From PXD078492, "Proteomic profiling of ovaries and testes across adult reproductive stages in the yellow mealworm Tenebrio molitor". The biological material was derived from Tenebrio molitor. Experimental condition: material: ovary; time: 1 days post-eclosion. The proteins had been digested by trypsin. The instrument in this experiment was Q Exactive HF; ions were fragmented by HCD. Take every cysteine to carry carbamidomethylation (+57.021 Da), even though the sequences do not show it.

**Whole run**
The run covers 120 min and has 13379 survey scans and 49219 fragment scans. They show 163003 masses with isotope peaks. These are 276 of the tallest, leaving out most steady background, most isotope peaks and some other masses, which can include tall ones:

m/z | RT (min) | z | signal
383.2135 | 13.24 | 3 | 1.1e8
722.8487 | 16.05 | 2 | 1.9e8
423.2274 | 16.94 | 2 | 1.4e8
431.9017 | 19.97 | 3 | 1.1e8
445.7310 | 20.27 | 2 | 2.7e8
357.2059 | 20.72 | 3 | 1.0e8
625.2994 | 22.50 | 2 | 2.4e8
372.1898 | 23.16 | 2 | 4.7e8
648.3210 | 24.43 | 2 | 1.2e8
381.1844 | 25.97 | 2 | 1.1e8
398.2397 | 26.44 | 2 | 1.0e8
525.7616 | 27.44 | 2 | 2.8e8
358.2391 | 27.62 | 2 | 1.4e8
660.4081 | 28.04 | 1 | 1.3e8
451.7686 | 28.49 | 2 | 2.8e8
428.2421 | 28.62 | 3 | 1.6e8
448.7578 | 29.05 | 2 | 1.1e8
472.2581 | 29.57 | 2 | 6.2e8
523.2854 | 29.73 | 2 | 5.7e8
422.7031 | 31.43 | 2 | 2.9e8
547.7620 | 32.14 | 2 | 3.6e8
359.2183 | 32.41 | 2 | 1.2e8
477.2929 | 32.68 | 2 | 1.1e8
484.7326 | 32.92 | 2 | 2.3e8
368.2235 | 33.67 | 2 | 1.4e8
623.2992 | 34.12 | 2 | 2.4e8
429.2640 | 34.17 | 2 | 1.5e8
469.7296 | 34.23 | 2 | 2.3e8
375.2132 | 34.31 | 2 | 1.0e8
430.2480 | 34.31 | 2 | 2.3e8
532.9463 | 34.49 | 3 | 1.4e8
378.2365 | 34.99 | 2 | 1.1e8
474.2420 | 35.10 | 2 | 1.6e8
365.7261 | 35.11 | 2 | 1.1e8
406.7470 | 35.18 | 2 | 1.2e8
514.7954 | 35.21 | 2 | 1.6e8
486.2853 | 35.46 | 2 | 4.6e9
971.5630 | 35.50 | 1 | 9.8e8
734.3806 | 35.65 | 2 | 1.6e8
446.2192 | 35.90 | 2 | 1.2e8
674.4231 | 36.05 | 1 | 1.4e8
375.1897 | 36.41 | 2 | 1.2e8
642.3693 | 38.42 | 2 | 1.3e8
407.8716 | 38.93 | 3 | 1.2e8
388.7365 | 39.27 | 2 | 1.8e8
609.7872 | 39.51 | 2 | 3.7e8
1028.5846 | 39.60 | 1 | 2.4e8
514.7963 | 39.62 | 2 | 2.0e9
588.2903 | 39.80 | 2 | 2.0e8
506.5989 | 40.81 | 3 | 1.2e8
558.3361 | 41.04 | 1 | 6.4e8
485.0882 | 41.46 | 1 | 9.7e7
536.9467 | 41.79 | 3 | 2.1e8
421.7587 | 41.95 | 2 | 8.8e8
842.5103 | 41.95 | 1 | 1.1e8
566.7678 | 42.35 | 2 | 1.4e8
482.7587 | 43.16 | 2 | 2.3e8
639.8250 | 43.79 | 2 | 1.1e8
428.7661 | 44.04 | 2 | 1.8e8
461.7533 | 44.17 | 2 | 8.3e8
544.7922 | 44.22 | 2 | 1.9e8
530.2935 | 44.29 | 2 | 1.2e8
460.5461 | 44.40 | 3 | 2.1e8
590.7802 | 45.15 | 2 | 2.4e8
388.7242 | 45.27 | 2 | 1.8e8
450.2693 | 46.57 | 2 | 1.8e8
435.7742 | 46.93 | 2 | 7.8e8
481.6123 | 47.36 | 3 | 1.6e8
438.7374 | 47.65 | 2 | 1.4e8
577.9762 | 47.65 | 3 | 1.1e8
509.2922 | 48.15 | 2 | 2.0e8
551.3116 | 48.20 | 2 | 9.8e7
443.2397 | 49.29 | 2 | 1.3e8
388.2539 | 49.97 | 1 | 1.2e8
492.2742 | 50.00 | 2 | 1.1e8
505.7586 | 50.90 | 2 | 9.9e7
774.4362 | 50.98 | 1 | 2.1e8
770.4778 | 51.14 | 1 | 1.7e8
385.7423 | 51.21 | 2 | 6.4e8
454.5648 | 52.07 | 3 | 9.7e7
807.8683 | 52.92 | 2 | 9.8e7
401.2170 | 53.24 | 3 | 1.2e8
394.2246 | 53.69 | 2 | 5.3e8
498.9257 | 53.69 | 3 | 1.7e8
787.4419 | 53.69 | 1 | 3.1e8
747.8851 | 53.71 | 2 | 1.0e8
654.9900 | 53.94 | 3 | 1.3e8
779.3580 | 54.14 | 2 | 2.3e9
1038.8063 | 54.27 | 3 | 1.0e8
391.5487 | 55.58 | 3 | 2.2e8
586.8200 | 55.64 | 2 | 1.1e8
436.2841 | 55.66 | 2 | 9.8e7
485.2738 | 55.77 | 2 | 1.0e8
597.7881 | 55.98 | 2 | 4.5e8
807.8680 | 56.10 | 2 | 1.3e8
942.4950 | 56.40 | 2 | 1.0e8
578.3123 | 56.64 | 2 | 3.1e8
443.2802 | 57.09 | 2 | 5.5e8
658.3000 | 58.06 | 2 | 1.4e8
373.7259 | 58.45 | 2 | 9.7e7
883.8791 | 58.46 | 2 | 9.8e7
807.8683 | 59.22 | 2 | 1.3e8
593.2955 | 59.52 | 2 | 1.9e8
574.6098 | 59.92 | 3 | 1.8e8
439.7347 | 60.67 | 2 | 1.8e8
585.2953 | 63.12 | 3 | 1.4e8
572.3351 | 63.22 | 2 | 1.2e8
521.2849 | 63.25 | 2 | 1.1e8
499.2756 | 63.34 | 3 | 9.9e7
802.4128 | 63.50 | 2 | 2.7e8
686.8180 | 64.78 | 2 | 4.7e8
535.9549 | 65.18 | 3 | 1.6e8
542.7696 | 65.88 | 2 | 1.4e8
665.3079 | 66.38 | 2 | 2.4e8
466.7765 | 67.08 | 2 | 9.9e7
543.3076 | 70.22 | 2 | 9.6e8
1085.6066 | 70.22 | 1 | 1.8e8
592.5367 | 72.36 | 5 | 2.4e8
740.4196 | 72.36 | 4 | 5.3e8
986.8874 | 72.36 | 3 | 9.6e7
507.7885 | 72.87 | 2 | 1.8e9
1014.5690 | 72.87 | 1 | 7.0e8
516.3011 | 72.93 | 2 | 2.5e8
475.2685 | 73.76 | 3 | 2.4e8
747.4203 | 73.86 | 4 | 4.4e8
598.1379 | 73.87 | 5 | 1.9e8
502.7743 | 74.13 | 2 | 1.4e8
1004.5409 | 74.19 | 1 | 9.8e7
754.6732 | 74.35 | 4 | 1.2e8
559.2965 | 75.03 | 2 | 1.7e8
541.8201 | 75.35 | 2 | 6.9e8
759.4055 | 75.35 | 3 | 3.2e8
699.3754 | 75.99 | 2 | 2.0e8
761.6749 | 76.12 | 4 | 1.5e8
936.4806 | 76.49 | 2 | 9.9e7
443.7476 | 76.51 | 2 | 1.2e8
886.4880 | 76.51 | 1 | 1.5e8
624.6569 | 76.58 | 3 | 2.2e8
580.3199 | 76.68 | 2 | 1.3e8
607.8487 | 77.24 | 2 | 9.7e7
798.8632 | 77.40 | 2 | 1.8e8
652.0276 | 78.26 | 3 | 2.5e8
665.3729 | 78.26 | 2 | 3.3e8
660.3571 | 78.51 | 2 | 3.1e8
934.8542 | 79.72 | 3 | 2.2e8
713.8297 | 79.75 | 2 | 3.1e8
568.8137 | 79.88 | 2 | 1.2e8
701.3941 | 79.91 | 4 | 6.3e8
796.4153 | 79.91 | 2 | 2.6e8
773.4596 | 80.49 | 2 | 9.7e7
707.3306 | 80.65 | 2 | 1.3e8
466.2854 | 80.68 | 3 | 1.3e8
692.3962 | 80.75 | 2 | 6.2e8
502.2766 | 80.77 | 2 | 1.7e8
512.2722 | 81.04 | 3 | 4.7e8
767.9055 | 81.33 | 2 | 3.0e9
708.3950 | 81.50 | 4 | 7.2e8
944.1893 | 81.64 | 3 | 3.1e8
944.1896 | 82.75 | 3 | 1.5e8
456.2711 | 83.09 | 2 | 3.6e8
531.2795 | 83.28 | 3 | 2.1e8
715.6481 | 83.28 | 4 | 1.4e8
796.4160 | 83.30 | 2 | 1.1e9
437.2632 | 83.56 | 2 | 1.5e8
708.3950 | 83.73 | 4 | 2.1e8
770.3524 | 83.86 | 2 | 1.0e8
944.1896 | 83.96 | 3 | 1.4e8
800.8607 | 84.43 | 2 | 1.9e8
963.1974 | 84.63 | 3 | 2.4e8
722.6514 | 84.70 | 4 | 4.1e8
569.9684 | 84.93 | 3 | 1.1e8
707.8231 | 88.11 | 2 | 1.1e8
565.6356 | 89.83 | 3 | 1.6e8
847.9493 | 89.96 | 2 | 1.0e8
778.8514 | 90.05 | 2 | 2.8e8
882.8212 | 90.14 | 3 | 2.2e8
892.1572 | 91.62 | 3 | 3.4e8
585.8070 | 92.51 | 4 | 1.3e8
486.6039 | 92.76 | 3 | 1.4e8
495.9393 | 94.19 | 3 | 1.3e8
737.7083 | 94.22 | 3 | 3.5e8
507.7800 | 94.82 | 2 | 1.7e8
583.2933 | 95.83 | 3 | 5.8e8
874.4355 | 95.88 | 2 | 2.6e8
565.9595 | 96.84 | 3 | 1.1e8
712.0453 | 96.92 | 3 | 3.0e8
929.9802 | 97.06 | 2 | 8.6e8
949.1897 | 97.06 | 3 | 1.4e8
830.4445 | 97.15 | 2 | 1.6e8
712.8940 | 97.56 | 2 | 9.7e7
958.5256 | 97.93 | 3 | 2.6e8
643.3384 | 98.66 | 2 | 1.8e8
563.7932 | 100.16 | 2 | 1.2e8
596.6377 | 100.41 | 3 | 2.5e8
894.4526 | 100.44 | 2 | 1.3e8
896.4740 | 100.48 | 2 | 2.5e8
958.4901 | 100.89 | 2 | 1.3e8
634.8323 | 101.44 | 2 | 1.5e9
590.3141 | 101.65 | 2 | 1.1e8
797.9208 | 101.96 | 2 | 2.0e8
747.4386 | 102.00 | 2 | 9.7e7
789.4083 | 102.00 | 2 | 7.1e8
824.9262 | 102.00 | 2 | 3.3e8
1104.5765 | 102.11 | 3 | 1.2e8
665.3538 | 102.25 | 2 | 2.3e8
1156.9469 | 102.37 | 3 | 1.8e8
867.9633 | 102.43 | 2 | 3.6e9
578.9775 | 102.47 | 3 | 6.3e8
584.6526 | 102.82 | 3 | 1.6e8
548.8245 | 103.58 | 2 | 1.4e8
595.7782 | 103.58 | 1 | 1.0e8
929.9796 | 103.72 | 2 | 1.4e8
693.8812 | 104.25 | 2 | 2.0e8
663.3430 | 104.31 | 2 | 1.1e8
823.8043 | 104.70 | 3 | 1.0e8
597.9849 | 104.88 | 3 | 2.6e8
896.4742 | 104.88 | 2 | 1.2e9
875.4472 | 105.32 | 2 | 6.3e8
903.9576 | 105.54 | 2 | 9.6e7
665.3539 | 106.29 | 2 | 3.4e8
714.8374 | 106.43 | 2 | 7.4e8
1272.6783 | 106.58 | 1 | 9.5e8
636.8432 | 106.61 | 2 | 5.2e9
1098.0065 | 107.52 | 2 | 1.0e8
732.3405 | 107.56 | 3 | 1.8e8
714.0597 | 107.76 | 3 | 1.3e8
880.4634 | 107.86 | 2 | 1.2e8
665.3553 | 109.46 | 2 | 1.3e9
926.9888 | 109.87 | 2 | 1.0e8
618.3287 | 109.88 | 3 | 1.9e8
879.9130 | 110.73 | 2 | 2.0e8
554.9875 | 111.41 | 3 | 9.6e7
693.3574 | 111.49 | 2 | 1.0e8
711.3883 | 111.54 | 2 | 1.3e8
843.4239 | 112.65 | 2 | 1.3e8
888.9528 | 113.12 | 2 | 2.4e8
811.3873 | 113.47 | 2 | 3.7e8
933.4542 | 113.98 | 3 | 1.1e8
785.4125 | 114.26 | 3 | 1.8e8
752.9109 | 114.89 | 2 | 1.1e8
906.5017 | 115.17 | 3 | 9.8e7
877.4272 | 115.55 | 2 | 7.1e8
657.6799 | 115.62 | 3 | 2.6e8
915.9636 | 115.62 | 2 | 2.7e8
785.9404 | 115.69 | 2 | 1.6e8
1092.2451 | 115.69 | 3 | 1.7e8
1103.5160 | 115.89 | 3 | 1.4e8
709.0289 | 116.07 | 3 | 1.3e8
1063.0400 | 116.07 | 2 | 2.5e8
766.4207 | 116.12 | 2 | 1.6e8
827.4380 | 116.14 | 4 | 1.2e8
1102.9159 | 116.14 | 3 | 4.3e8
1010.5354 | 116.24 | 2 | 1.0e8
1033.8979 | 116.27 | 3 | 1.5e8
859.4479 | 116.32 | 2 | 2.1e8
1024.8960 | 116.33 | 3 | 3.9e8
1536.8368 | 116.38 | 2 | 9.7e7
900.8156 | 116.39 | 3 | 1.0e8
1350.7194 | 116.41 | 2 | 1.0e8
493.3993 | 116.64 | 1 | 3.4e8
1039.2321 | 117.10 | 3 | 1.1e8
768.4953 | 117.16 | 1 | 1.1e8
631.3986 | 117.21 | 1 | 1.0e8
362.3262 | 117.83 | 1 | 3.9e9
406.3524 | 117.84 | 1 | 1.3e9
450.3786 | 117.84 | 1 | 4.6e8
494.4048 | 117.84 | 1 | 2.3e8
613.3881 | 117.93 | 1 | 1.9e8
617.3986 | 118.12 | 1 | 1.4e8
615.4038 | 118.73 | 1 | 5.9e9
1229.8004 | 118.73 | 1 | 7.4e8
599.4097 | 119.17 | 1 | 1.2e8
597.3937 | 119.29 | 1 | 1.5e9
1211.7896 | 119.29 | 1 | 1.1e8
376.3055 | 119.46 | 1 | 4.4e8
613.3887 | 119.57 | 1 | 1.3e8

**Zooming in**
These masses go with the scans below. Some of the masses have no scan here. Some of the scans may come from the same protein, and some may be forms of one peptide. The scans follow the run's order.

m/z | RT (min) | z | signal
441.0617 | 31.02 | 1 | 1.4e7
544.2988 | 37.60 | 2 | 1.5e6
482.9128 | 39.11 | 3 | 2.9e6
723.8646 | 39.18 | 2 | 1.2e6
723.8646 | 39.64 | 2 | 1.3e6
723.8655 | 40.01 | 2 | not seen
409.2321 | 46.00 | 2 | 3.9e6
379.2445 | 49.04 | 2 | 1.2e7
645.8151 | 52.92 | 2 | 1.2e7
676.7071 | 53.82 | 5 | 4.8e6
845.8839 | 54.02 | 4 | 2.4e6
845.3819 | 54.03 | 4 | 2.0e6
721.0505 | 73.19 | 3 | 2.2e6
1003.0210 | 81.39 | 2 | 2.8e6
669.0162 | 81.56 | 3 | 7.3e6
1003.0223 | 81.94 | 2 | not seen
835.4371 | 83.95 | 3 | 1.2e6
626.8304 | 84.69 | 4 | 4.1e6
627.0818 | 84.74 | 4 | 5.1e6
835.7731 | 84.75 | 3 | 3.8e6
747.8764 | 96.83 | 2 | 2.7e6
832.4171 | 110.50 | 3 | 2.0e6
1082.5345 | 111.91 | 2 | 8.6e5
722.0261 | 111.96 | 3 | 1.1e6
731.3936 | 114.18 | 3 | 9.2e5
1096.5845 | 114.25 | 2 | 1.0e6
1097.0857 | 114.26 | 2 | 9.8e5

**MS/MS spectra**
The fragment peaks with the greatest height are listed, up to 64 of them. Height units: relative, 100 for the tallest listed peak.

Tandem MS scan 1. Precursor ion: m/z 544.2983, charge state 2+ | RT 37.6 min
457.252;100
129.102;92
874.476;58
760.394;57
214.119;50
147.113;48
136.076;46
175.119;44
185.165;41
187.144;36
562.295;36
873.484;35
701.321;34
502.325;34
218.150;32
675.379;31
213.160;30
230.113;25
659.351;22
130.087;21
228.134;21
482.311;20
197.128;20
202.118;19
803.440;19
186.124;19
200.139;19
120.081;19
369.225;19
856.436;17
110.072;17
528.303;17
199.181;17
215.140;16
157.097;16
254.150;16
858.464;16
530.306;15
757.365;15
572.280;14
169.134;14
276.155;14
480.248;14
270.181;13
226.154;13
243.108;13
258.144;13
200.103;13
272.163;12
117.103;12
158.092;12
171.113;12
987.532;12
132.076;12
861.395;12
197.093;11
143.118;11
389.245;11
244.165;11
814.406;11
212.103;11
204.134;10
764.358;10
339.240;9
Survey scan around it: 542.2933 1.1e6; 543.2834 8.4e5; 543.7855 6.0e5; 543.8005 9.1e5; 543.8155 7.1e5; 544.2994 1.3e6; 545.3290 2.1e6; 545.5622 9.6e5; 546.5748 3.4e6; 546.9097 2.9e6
Assignments:
158.09,y1-17
175.12,y1
186.12,a2
197.09,b2-17
214.12,b2
530.31,y4
659.35,y5
760.39,y6
873.48,y7
987.53,y8
Sequences that fit: {"VNITENQIR at M+1": "99%"}

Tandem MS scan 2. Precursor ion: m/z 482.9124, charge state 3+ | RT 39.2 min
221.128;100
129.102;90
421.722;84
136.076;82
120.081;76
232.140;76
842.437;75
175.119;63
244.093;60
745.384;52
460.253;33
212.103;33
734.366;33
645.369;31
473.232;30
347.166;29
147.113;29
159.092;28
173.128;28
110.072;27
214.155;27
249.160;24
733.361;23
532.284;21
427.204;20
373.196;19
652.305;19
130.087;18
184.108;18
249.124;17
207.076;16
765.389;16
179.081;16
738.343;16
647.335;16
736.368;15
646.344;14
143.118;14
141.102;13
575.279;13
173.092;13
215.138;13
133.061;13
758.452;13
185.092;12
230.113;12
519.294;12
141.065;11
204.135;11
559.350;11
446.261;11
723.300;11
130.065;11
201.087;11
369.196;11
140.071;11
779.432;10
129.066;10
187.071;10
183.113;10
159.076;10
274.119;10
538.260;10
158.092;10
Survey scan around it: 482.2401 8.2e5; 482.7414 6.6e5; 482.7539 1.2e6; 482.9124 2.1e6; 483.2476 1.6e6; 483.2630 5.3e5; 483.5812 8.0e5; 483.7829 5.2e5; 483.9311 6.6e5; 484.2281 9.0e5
Assignments:
120.08,imm(F)
158.09,y1-17
175.12,y1
221.13,a2
249.12,b2
373.20,y6^2
421.72,y7^2
519.29,y4
745.38,y6
842.44,y7
Sequences that fit: {"TFDQLPPEESKR": "90%"}

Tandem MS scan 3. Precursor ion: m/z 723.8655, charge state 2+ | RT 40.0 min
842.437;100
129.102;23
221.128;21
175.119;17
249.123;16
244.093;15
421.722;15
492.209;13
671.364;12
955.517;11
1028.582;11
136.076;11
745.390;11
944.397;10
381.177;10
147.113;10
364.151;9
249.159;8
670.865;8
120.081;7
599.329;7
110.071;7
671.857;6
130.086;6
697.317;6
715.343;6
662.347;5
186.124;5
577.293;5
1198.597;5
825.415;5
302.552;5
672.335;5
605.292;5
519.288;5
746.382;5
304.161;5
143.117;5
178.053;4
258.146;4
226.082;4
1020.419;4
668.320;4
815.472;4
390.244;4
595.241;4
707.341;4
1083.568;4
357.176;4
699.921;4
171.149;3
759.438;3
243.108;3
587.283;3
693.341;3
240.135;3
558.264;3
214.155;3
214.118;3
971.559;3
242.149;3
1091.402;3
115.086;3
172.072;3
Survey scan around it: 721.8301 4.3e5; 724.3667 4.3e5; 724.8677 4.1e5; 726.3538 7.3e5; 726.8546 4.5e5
Same neutral mass as scan 2, at another charge. The peaks in common include that scan's b2, y1, y4, y6, y7 and y7^2.
Assignments:
120.08,imm(F)
175.12,y1
214.16,internal-QL-28
221.13,a2
242.15,internal-QL
244.09,internal-DQ
249.12,b2
357.18,internal-DQL
364.15,b3
390.24,y3
421.72,y7^2
492.21,b4
519.29,y4
587.28,b5-18
605.29,b5
668.32,internal-PPEESK
745.39,y6
825.42,y7-17
842.44,y7
955.52,y8
1198.60,y10
Sequences that fit: {"TFDQLPPEESKR": "99%"}

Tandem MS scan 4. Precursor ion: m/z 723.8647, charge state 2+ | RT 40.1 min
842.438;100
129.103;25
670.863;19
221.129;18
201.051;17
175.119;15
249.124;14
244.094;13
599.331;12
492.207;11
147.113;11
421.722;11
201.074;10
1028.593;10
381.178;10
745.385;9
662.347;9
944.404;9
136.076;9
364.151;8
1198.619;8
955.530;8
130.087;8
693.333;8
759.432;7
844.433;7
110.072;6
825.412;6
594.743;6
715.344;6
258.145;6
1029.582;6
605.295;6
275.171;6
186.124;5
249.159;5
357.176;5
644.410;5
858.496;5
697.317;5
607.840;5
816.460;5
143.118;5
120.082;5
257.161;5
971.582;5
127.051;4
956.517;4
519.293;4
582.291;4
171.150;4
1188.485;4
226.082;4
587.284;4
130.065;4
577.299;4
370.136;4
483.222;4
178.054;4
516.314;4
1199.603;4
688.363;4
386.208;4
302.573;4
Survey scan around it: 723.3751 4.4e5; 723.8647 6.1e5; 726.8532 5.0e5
Same neutral mass as scan 2, at another charge. The peaks in common include scan 2's b2, y1, y4, y6, y7 and y7^2.
Assignments:
120.08,imm(F)
175.12,y1
221.13,a2
244.09,internal-DQ
249.12,b2
357.18,internal-DQL
364.15,b3
421.72,y7^2
492.21,b4
519.29,y4
577.30,a5
587.28,b5-18
605.30,b5
745.39,y6
825.41,y7-17
842.44,y7
955.53,y8
1198.62,y10
Sequences that fit: {"TFDQLPPEESKR": "99%"}

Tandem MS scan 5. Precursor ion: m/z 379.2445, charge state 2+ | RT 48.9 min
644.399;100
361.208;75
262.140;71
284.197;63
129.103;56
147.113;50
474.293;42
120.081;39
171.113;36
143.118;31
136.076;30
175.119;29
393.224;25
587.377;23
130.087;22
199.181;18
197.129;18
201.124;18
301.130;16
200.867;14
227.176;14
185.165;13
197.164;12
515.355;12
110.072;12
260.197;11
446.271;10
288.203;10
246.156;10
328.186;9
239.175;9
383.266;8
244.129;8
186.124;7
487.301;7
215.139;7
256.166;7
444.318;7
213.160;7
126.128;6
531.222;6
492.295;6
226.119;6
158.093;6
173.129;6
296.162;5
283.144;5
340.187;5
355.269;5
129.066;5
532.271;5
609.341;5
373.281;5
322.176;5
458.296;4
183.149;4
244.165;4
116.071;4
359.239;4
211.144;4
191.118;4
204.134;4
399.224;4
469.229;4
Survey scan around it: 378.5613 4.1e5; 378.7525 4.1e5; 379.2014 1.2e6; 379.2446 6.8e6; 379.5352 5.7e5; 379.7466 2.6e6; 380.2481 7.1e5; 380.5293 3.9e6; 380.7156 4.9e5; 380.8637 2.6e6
Assignments:
129.10,y1-18
130.09,y1-17
143.12,a2
147.11,y1
171.11,b2
185.17,internal-IV-28
199.18,internal-LI-28
213.16,internal-IV
227.18,internal-LI
244.13,y2-18
262.14,y2
284.20,b3
328.19,internal-IVD
361.21,y3
383.27,internal-GLIV
474.29,y4
587.38,y5
644.40,y6
Sequences that fit: {"LGLIVDK": "99%"}

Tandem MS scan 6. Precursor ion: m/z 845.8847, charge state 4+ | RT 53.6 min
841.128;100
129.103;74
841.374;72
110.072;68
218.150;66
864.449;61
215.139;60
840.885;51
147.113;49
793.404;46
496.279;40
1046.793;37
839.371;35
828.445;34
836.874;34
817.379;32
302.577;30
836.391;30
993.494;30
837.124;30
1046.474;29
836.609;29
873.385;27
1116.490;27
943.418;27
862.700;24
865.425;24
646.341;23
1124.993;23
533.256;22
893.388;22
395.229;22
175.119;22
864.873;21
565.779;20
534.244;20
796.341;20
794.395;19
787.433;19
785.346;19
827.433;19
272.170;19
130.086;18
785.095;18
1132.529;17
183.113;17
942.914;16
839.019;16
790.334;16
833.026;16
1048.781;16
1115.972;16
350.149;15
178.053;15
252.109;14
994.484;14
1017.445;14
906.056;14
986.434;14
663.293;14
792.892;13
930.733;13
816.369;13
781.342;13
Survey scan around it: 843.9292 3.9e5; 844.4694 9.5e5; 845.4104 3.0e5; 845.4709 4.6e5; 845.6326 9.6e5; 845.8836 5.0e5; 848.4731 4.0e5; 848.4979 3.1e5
Assignments:
110.07,imm(H)
129.10,y1-18
130.09,y1-17
147.11,y1
215.14,a2
218.15,y2
252.11,internal-HN
533.26,y5
565.78,y10^2
646.34,y6
793.40,y7
816.37,b13^2
817.38,y14^2
839.02,b20^3
840.89,p-18^4
841.13,p-17^4
841.37,p-17^4 iso1
862.70,b21^3
864.45,y8
864.87,b14-17^2
873.39,b14^2
942.91,y16^2
943.42,y16^2 iso1
993.49,y9
1115.97,b18-18^2
1116.49,b18-17^2
1124.99,b18^2
Sequences that fit: {"ELSDKEHFQNEHHNPQYDHEAFLGEEAK at M+2": "90%"}

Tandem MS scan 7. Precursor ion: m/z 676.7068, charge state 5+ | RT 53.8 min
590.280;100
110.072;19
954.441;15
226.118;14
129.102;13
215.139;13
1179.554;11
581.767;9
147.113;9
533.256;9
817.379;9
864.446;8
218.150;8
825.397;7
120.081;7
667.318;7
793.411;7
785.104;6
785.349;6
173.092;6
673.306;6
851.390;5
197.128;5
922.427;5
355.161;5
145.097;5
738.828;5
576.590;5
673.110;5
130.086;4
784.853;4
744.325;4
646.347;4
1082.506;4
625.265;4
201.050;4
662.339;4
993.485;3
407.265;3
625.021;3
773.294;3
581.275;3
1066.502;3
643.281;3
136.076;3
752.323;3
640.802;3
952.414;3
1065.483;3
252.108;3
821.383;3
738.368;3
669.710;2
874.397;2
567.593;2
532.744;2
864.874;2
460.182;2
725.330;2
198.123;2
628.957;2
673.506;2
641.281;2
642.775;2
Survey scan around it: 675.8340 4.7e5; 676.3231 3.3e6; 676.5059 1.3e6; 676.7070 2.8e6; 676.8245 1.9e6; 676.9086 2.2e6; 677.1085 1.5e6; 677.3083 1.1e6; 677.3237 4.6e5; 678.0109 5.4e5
Assignments:
110.07,imm(H)
120.08,imm(F)
129.10,y1-18
130.09,y1-17
136.08,imm(Y)
147.11,y1
215.14,a2
218.15,y2
533.26,y5
628.96,y16^3
646.35,y6
738.83,b12-18^2
793.41,y7
817.38,y14^2
821.38,b7-18
864.45,y8
864.87,b14-17^2
874.40,y15^2
993.49,y9
Sequences that fit: {"ELSDKEHFQNEHHNPQYDHEAFLGEEAK at M+1": "85%"}

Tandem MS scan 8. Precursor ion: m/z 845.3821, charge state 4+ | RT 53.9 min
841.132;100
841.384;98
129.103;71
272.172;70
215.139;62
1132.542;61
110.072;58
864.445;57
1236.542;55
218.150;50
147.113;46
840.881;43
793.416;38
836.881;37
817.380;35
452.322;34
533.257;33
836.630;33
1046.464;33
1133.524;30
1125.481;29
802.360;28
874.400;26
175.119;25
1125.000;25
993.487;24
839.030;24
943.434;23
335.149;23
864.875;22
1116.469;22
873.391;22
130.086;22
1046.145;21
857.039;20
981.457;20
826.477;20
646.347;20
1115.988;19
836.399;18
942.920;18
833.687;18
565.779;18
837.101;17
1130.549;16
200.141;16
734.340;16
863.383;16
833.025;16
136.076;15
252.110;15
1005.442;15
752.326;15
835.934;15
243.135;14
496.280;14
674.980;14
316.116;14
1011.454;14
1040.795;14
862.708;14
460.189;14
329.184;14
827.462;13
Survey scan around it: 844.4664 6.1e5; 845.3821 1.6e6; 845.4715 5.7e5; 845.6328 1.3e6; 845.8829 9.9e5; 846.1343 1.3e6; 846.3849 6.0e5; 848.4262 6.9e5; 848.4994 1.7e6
Assignments:
110.07,imm(H)
129.10,y1-18
130.09,y1-17
136.08,imm(Y)
147.11,y1
200.14,y2-18
215.14,a2
218.15,y2
243.14,b2
252.11,internal-HN
316.12,internal-GEE
329.18,y3-18
533.26,y5
565.78,y10^2
646.35,y6
793.42,y7
817.38,y14^2
839.03,b20^3
840.88,p-18^4
841.13,p-17^4
841.38,p-17^4 iso1
862.71,b21^3
864.45,y8
864.88,b14-17^2
873.39,b14^2
874.40,y15^2
942.92,y16^2
993.49,y9
1011.45,y17^2
1046.15,y26^3
1115.99,b18-18^2
1116.47,b18-17^2
1125.00,b18^2
1130.55,y10
Sequences that fit: {"ELSDKEHFQNEHHNPQYDHEAFLGEEAK": "90%"}

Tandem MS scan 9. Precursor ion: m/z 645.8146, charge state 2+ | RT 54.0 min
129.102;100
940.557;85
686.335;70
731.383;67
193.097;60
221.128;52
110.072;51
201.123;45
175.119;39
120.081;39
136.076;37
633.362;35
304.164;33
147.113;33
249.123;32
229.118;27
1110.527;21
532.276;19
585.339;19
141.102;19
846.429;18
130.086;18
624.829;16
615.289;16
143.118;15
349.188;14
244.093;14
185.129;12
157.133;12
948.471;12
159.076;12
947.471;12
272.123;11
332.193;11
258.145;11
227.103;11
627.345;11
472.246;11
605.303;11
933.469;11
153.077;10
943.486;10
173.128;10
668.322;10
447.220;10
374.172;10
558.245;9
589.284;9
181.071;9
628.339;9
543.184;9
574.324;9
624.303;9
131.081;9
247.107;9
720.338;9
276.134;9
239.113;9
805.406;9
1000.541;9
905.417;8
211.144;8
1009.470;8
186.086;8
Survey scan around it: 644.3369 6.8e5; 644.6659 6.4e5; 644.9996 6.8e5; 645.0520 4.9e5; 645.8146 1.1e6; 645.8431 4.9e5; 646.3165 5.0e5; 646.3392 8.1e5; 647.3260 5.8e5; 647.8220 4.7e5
Relative to scan 4, this peptide measures about 156.10 Da lighter. Shared peaks include scan 4's b2. Shifted by that mass: scan 4's y6 to 589.28 (y5 here), y7 to 686.34 (y6 here).
Assignments:
120.08,imm(F)
129.10,y1-18
130.09,y1-17
147.11,y1
221.13,a2
249.12,b2
589.28,y5
668.32,y6-18
686.34,y6
Sequences that fit: {"TFDQLPPEESK": "90%"}

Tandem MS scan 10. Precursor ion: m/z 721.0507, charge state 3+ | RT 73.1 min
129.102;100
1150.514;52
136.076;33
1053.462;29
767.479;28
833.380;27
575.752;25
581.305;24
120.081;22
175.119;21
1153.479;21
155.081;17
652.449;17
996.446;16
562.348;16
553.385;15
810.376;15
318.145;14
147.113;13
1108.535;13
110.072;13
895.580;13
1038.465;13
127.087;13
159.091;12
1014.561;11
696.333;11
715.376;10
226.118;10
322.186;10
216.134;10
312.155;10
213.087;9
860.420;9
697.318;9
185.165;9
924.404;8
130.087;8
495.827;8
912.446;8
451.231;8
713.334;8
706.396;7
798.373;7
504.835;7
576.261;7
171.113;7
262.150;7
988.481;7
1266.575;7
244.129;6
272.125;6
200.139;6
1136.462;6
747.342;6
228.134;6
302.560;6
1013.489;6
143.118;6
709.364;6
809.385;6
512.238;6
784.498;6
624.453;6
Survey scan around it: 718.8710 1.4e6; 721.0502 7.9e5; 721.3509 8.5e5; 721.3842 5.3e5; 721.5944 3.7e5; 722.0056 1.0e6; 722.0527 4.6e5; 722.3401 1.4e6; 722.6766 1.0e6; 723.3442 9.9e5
Assignments:
127.09,b2-17^2
136.08,imm(Y)
175.12,y1
262.15,y2
495.83,b9-18^2
504.84,b9^2
553.39,b5
562.35,b10^2
581.31,y5
624.45,a6
652.45,b6
696.33,y6
715.38,p-17^3
767.48,b7
810.38,y7
895.58,b8
1038.47,y9
1136.46,y10-17
1153.48,y10
1266.58,y11
Sequences that fit: {"RLGLIVDKIDNNNDGYVSR": "99%"}

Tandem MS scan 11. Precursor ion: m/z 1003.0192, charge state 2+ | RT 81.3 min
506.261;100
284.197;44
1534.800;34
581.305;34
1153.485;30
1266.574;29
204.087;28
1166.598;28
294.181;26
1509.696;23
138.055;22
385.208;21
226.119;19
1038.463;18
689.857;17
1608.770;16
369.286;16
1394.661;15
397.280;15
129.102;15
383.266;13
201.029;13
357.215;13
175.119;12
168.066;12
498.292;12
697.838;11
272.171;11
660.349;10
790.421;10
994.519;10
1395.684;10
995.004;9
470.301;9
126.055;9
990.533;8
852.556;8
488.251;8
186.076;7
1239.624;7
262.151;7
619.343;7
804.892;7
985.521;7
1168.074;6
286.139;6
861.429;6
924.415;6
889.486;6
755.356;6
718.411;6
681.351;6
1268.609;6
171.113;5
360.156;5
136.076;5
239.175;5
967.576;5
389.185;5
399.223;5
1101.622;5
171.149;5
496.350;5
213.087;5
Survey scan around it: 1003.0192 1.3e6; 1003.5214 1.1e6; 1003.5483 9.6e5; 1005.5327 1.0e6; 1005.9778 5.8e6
Against scan 10, the neutral mass is about 156.11 Da lighter. Shared peaks include that scan's y1, y2, y5, y9, y10 and y11. Moved by the same mass: that scan's b5 to 397.28 (b4 here), b6 to 496.35 (b5 here).
Assignments:
136.08,imm(Y)
171.11,b2
175.12,y1
262.15,y2
284.20,b3
357.22,internal-DKI
369.29,a4
383.27,internal-GLIV
397.28,b4
496.35,b5
581.31,y5
697.84,y12^2
755.36,y13^2
804.89,y14^2
852.56,b8
861.43,y15^2
924.42,y8
967.58,b9
994.52,p-17^2
1038.46,y9
1153.49,y10
1266.57,y11
1394.66,y12
1509.70,y13
1608.77,y14
Sequences that fit: {"LGLIVDKIDNNNDGYVSR": "99%"}

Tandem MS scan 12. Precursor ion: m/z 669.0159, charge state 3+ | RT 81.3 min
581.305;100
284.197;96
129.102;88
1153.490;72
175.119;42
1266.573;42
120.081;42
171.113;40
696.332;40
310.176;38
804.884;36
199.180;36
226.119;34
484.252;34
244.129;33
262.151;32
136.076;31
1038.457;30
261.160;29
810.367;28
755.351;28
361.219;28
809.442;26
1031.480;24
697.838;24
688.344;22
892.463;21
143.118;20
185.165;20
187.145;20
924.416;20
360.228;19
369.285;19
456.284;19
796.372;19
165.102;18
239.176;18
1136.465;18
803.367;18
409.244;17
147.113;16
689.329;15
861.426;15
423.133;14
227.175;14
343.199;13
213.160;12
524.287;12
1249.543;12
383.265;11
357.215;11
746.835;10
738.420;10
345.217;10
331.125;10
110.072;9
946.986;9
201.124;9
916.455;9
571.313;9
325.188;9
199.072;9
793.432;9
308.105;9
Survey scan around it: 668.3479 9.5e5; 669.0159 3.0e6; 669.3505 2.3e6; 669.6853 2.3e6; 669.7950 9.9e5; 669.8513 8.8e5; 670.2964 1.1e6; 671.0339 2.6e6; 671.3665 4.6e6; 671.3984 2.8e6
The same neutral mass as scan 11, in a different charge state and at about the same time. Shared peaks include scan 11's y8, y9, y10, y11, y12^2, y13^2, y14^2 and y15^2.
Assignments:
136.08,imm(Y)
143.12,a2
171.11,b2
175.12,y1
185.17,internal-IV-28
199.18,internal-LI-28
213.16,internal-IV
227.18,internal-LI
244.13,internal-DK
262.15,y2
284.20,b3
343.20,internal-VDK
357.22,internal-DKI
361.22,y3
383.27,internal-GLIV
456.28,internal-IVDK
524.29,y4
581.31,y5
689.33,y12-17^2
696.33,y6
697.84,y12^2
746.84,y13-17^2
755.35,y13^2
796.37,y14-17^2
804.88,y14^2
810.37,y7
861.43,y15^2
924.42,y8
1038.46,y9
1136.47,y10-17
1153.49,y10
1249.54,y11-17
1266.57,y11
Sequences that fit: {"LGLIVDKIDNNNDGYVSR": "99%"}

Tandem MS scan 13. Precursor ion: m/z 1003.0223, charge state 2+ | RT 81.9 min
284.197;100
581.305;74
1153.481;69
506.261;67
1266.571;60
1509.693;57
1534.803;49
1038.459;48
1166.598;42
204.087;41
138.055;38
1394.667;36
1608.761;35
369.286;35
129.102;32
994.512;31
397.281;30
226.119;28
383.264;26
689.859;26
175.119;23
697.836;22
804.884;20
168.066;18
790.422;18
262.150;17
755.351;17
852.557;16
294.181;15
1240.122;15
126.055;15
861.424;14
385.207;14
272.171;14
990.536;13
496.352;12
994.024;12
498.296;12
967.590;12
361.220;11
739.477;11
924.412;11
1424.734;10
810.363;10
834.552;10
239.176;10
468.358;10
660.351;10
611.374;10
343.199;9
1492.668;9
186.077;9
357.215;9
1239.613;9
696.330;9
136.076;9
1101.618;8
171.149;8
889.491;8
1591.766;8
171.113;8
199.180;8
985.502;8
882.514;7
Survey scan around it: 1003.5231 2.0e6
Same neutral mass as scan 12, at another charge. Shared peaks include scan 12's y8, y9, y10, y11, y12^2, y13^2, y14^2 and y15^2.
Assignments:
136.08,imm(Y)
171.11,b2
175.12,y1
262.15,y2
284.20,b3
343.20,internal-VDK
357.22,internal-DKI
361.22,y3
369.29,a4
383.26,internal-GLIV
397.28,b4
496.35,b5
581.31,y5
611.37,b6
696.33,y6
697.84,y12^2
739.48,b7
755.35,y13^2
804.88,y14^2
834.55,b8-18
852.56,b8
861.42,y15^2
924.41,y8
967.59,b9
994.02,p-18^2
994.51,p-17^2
1038.46,y9
1153.48,y10
1266.57,y11
1394.67,y12
1424.73,b13
1492.67,y13-17
1509.69,y13
1608.76,y14
Sequences that fit: {"LGLIVDKIDNNNDGYVSR": "99%"}

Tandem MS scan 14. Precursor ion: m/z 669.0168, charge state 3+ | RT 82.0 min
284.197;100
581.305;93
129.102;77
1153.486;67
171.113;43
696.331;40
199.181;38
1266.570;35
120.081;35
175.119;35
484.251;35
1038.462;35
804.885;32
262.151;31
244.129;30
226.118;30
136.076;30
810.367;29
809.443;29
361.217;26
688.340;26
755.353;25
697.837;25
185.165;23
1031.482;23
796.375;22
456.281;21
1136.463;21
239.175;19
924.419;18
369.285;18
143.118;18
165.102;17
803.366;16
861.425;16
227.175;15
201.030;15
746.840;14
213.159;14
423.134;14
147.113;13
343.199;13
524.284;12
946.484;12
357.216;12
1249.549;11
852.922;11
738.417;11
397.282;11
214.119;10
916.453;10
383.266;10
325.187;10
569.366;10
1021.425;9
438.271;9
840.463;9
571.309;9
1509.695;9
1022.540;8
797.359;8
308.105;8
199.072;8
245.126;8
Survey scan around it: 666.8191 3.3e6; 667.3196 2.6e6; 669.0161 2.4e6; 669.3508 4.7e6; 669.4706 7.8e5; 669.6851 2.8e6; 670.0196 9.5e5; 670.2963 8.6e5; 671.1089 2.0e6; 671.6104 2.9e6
Same neutral mass as scan 13, in a different charge state and at about the same time. The peaks in common include that scan's y9, y10, y11, y12^2, y13, y13^2, y14^2 and y15^2.
Assignments:
136.08,imm(Y)
143.12,a2
171.11,b2
175.12,y1
185.17,internal-IV-28
199.18,internal-LI-28
213.16,internal-IV
227.18,internal-LI
244.13,internal-DK
245.13,y2-17
262.15,y2
284.20,b3
343.20,internal-VDK
357.22,internal-DKI
361.22,y3
369.29,a4
383.27,internal-GLIV
397.28,b4
456.28,internal-IVDK
524.28,y4
581.31,y5
696.33,y6
697.84,y12^2
746.84,y13-17^2
755.35,y13^2
796.38,y14-17^2
804.89,y14^2
810.37,y7
852.92,y15-17^2
861.43,y15^2
924.42,y8
946.48,y17^2
1021.43,y9-17
1038.46,y9
1136.46,y10-17
1153.49,y10
1249.55,y11-17
1266.57,y11
1509.70,y13
Sequences that fit: {"LGLIVDKIDNNNDGYVSR": "99%"}

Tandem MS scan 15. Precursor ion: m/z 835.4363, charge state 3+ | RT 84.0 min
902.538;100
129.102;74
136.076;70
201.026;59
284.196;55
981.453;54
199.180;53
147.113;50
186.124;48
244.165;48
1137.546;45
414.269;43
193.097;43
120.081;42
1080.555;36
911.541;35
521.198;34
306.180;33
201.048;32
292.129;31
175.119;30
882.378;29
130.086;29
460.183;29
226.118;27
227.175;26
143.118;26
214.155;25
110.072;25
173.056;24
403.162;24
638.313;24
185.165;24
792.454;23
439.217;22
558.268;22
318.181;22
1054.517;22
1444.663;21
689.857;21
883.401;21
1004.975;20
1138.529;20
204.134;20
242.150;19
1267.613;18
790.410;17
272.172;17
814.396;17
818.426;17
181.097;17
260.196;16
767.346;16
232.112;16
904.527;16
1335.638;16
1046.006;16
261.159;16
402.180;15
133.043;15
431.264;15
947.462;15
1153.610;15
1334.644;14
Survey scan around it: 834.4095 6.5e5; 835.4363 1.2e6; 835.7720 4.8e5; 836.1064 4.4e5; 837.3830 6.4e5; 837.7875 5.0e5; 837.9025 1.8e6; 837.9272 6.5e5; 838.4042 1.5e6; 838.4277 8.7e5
Relative to scan 13, this peptide measures about 499.26 Da heavier. Recurring here: scan 13's b3. Moved by the same mass, divided by the ion's charge: that scan's y5 to 1080.56 (y9 here), y12^2 to 947.46 (y16^2 here), y13^2 to 1004.98 (y17^2 here), y14^2 to 1054.52 (y18^2 here).
Assignments:
129.10,y1-18
130.09,y1-17
136.08,imm(Y)
143.12,a2
147.11,y1
260.20,y2
284.20,b3
814.40,b15-17^2
947.46,y16^2
1004.98,y17^2
1046.01,y18-17^2
1054.52,y18^2
1080.56,y9
Sequences that fit: {"LGLIVDKIDNNNDGYVSREELK": "90%"}

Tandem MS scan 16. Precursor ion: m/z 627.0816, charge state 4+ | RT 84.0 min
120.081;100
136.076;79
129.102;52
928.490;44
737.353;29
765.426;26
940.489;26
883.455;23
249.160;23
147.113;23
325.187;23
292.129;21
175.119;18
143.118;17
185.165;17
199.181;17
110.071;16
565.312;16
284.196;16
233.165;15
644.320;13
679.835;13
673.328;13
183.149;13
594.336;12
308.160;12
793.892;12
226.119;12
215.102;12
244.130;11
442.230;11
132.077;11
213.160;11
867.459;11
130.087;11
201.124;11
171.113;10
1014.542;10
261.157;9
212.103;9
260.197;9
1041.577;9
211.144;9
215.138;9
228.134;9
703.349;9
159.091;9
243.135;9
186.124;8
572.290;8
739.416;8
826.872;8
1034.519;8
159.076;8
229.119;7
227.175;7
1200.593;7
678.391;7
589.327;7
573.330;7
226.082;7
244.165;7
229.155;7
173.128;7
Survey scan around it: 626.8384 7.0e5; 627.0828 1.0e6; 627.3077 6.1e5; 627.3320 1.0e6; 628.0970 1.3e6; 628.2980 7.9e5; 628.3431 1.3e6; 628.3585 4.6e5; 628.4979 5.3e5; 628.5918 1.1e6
Assignments:
129.10,y1-18
130.09,y1-17
136.08,imm(Y)
143.12,a2
147.11,y1
171.11,b2
260.20,y2
284.20,b3
589.33,b11-18^2
703.35,y18^3
826.87,y14^2
Sequences that fit: {"LGLIVDKIDNNNDGYVSREELK at M+1": "90%"}

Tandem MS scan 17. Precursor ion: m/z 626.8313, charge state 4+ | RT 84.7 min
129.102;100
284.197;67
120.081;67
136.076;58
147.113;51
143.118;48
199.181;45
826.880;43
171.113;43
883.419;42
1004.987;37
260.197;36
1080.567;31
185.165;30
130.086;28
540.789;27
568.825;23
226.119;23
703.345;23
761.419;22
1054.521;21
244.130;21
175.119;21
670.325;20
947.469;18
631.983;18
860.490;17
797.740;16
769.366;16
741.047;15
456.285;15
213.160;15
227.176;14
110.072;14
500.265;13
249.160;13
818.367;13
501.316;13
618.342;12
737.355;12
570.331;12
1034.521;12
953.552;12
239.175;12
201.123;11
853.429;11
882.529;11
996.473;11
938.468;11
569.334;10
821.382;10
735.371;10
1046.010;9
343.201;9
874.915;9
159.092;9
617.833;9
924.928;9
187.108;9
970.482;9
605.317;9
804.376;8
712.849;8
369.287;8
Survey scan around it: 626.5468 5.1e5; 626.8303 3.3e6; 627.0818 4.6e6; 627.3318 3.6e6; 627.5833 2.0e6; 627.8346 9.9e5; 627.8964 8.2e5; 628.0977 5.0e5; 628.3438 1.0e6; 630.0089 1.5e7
Same neutral mass as scan 15, in a different charge state. Shared peaks include scan 15's b3, y1, y2, y9, y16^2, y17^2 and y18^2.
Assignments:
129.10,y1-18
130.09,y1-17
136.08,imm(Y)
143.12,a2
147.11,y1
171.11,b2
185.17,internal-IV-28
187.11,internal-VS
199.18,internal-LI-28
213.16,internal-IV
227.18,internal-LI
244.13,internal-DK
260.20,y2
284.20,b3
343.20,internal-VDK
456.29,internal-IVDK
540.79,y9^2
631.98,y16^3
670.33,y17^3
703.35,y18^3
741.05,y19^3
761.42,y6
769.37,y13^2
797.74,y21^3
818.37,y14-17^2
826.88,y14^2
860.49,y7
874.92,y15-17^2
883.42,y15^2
938.47,y16-18^2
947.47,y16^2
996.47,y17-17^2
1004.99,y17^2
1046.01,y18-17^2
1054.52,y18^2
1080.57,y9
Sequences that fit: {"LGLIVDKIDNNNDGYVSREELK": "99%"}

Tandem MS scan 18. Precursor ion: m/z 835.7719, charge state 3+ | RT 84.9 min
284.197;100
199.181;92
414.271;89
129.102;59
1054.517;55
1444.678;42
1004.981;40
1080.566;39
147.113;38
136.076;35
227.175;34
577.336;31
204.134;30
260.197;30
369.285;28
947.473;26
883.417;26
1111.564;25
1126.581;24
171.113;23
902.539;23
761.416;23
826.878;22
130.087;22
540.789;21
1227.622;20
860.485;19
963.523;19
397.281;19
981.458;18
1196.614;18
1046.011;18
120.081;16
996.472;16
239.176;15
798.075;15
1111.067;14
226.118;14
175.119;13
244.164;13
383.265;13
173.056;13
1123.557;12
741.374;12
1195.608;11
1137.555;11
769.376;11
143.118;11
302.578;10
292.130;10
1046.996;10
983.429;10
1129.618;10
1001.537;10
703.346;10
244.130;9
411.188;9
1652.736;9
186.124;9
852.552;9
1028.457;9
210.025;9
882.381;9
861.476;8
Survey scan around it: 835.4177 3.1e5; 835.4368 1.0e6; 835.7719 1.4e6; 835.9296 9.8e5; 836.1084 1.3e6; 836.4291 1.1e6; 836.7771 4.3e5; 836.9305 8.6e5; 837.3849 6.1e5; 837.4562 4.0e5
Assignments:
129.10,y1-18
130.09,y1-17
136.08,imm(Y)
143.12,a2
147.11,y1
171.11,b2
173.06,internal-DG
199.18,internal-LI-28
227.18,internal-LI
244.13,internal-DK
260.20,y2
284.20,b3
369.29,a4
383.27,internal-GLIV
397.28,b4
540.79,y9^2
703.35,y12-18^2
741.37,b14^2
761.42,y6
826.88,y14^2
852.55,b8
860.49,y7
883.42,y15^2
947.47,y16^2
996.47,y17-17^2
1004.98,y17^2
1046.01,y18-17^2
1054.52,y18^2
1080.57,y9
1111.07,y19^2
1111.56,y19^2 iso1
1195.61,y10
1196.61,y10 iso1
1652.74,y14
Sequences that fit: {"LGLIVDKIDNNNDGYVSREELK at M+1": "99%"}

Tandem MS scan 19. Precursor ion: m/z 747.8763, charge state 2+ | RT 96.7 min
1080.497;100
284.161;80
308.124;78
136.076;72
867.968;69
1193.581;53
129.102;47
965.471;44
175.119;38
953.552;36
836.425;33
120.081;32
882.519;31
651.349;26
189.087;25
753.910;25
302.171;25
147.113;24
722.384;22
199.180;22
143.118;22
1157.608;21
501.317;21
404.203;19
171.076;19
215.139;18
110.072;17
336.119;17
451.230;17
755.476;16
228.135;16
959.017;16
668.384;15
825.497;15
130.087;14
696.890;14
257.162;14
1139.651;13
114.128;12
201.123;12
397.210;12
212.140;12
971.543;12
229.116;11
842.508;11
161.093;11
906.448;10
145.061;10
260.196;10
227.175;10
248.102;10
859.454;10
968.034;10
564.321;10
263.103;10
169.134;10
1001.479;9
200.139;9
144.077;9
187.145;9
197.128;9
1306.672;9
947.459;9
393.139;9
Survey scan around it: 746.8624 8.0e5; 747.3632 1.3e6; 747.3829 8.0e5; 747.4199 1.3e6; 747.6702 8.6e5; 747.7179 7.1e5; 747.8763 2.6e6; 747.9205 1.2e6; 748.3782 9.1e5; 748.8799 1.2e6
Assignments:
120.08,imm(F)
161.09,a2
171.08,b2-18
175.12,y1
189.09,b2
284.16,b3-18
302.17,b3
451.23,y3
564.32,y4
651.35,y5
722.38,y6
836.43,y7
947.46,y8-18
965.47,y8
1080.50,y9
1193.58,y10
1306.67,y11
Sequences that fit: {"STLLDENASLFER": "99%"}

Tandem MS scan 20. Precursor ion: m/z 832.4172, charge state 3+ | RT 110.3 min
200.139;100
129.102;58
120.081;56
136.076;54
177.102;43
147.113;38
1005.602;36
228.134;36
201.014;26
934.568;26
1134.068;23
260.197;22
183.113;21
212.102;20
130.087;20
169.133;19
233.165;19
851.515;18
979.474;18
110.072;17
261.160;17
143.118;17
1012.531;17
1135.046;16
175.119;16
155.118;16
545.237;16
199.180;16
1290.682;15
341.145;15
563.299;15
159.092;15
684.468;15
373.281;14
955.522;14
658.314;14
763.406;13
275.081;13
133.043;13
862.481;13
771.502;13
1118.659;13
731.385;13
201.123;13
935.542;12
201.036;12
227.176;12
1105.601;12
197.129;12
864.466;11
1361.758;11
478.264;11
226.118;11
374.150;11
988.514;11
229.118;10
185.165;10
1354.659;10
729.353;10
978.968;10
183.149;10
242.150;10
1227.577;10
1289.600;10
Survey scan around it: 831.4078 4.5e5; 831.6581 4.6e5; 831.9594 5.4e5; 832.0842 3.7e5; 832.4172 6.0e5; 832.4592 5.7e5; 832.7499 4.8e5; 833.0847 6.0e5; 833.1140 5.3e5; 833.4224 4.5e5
Assignments:
120.08,imm(F)
129.10,y1-18
130.09,y1-17
133.04,imm(C(cam))
147.11,y1
200.14,a2
212.10,internal-GGP
228.13,b2
260.20,y2
373.28,y3
978.97,y17^2
979.47,y17^2 iso1
1354.66,y12
Sequences that fit: {"NIGGPVSIECIKECFGDSSALLK at M+1": "90%"}

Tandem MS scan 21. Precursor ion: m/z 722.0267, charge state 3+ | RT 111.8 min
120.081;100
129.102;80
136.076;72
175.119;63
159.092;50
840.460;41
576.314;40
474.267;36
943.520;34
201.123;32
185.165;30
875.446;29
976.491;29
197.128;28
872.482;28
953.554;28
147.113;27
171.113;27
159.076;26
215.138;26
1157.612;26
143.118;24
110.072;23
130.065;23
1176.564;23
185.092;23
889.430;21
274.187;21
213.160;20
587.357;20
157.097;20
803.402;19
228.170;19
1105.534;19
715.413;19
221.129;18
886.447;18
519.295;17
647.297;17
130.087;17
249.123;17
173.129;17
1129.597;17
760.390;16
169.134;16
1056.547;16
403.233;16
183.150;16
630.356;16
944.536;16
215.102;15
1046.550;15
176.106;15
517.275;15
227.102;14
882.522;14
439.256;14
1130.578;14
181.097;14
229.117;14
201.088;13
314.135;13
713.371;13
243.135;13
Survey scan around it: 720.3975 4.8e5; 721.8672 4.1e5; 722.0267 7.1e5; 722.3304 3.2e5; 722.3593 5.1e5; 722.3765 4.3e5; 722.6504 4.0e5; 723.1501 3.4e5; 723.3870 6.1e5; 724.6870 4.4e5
Assignments:
120.08,imm(F)
175.12,y1
221.13,a2
249.12,b2
403.23,y3
439.26,internal-PVIE
474.27,y4
587.36,y5
647.30,b6
715.41,y6
760.39,b7
875.45,y7
889.43,b8
976.49,y8
1105.53,y9
1176.56,y10
Sequences that fit: {"FTSDPVIEVAETCQLALDR": "99%"}

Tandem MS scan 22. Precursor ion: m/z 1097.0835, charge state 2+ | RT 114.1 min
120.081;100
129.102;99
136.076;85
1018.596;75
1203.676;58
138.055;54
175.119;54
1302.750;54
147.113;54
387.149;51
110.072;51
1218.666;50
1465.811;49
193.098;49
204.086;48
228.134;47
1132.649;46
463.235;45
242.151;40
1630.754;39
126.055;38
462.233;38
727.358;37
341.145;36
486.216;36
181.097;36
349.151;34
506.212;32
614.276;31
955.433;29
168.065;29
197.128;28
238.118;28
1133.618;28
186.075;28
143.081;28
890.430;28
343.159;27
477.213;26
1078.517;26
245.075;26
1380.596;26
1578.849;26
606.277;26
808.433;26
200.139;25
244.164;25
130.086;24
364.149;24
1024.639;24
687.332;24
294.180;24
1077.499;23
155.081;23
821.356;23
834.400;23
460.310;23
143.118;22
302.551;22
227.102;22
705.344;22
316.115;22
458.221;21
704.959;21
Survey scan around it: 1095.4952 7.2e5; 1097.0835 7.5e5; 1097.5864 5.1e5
Assignments:
129.10,y1-18
130.09,y1-17
136.08,imm(Y)
143.08,b2
147.11,y1
316.12,internal-AED
349.15,internal-NAY
387.15,b4
460.31,y4
462.23,internal-INAY
486.22,b5
614.28,b6
727.36,b7
890.43,b8
1018.60,y9
1132.65,y10
1203.68,y11
1302.75,y12
1465.81,y13
Sequences that fit: {"AAEDVQLYVANPINAYTLVK at M+1": "99%"}

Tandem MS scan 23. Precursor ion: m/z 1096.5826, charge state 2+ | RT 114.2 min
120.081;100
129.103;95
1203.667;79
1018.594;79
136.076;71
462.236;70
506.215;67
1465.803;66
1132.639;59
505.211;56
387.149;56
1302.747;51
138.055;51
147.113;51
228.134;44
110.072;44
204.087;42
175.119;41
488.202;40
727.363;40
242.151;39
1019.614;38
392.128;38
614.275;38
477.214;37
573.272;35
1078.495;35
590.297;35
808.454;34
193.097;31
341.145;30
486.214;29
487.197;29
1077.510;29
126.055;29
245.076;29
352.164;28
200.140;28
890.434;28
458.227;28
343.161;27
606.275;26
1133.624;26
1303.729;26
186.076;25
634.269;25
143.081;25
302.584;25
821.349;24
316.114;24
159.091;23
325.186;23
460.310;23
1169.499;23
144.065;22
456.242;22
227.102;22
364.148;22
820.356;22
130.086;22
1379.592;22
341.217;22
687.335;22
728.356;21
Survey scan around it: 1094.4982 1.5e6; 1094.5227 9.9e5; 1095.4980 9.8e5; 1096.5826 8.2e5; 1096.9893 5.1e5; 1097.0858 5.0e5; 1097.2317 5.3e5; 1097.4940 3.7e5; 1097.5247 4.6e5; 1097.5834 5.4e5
Assignments:
129.10,y1-18
130.09,y1-17
136.08,imm(Y)
143.08,b2
147.11,y1
316.11,internal-AED
325.19,internal-NPI
341.22,internal-VQL
343.16,internal-DVQ
387.15,b4
456.24,internal-DVQL
458.23,a5
460.31,y4
462.24,internal-INAY
486.21,b5
614.28,b6
727.36,b7
808.45,y7
890.43,b8
1018.59,y9
1132.64,y10
1203.67,y11
1302.75,y12
1465.80,y13
Sequences that fit: {"AAEDVQLYVANPINAYTLVK": "99%"}

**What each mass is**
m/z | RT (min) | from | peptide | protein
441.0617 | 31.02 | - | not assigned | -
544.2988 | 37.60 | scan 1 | VNITENQIR at M+1 | Deoxyhypusine hydroxylase (A0A8J6H7X1)
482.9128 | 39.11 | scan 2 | TFDQLPPEESKR | Reticulocalbin-3 (A0A8J6L2S1)
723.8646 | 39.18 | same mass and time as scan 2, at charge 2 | TFDQLPPEESKR | Reticulocalbin-3 (A0A8J6L2S1)
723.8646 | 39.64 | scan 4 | TFDQLPPEESKR | Reticulocalbin-3 (A0A8J6L2S1)
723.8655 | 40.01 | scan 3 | TFDQLPPEESKR | Reticulocalbin-3 (A0A8J6L2S1)
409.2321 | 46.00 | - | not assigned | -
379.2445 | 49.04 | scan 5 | LGLIVDK | Reticulocalbin-3 (A0A8J6L2S1)
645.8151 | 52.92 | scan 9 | TFDQLPPEESK | Reticulocalbin-3 (A0A8J6L2S1)
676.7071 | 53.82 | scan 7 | ELSDKEHFQNEHHNPQYDHEAFLGEEAK at M+1 | Reticulocalbin-3 (A0A8J6L2S1)
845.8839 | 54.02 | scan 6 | ELSDKEHFQNEHHNPQYDHEAFLGEEAK at M+2 | Reticulocalbin-3 (A0A8J6L2S1)
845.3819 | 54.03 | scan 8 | ELSDKEHFQNEHHNPQYDHEAFLGEEAK | Reticulocalbin-3 (A0A8J6L2S1)
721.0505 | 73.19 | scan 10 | RLGLIVDKIDNNNDGYVSR | Reticulocalbin-3 (A0A8J6L2S1)
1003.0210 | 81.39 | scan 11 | LGLIVDKIDNNNDGYVSR | Reticulocalbin-3 (A0A8J6L2S1)
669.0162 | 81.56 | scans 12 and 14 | LGLIVDKIDNNNDGYVSR | Reticulocalbin-3 (A0A8J6L2S1)
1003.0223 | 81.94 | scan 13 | LGLIVDKIDNNNDGYVSR | Reticulocalbin-3 (A0A8J6L2S1)
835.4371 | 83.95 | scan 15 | LGLIVDKIDNNNDGYVSREELK | Reticulocalbin-3 (A0A8J6L2S1)
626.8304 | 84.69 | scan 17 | LGLIVDKIDNNNDGYVSREELK | Reticulocalbin-3 (A0A8J6L2S1)
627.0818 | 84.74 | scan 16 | LGLIVDKIDNNNDGYVSREELK at M+1 | Reticulocalbin-3 (A0A8J6L2S1)
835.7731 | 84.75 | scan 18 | LGLIVDKIDNNNDGYVSREELK at M+1 | Reticulocalbin-3 (A0A8J6L2S1)
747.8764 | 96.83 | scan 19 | STLLDENASLFER | Deoxyhypusine hydroxylase (A0A8J6H7X1)
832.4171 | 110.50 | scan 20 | NIGGPVSIECIKECFGDSSALLK at M+1 | Deoxyhypusine hydroxylase (A0A8J6H7X1)
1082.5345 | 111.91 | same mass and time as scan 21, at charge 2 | FTSDPVIEVAETCQLALDR | Deoxyhypusine hydroxylase (A0A8J6H7X1)
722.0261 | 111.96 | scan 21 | FTSDPVIEVAETCQLALDR | Deoxyhypusine hydroxylase (A0A8J6H7X1)
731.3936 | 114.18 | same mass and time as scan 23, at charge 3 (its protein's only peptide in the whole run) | AAEDVQLYVANPINAYTLVK | procollagen-proline 4-dioxygenase (A0A8J6HGN9) (rests on one peptide)
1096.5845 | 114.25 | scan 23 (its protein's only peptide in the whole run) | AAEDVQLYVANPINAYTLVK | procollagen-proline 4-dioxygenase (A0A8J6HGN9) (rests on one peptide)
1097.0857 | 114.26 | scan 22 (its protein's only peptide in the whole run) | AAEDVQLYVANPINAYTLVK at M+1 | procollagen-proline 4-dioxygenase (A0A8J6HGN9) (rests on one peptide)

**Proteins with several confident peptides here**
- Scans 1, 19, 20 and 21: 4 peptides of Deoxyhypusine hydroxylase (GEV33_013791, A0A8J6H7X1). These scans cover residues 2-10, 35-57, 112-130 and 167-179 of its 1409 residues.
- Scans 2, 3, 4, 5, 6, 7, 8, 9, 10, 11, 12, 13, 14, 15, 16, 17 and 18: 7 peptides of Reticulocalbin-3 (GEV33_013324, A0A8J6L2S1). These scans cover residues 106-168 of its 394 residues.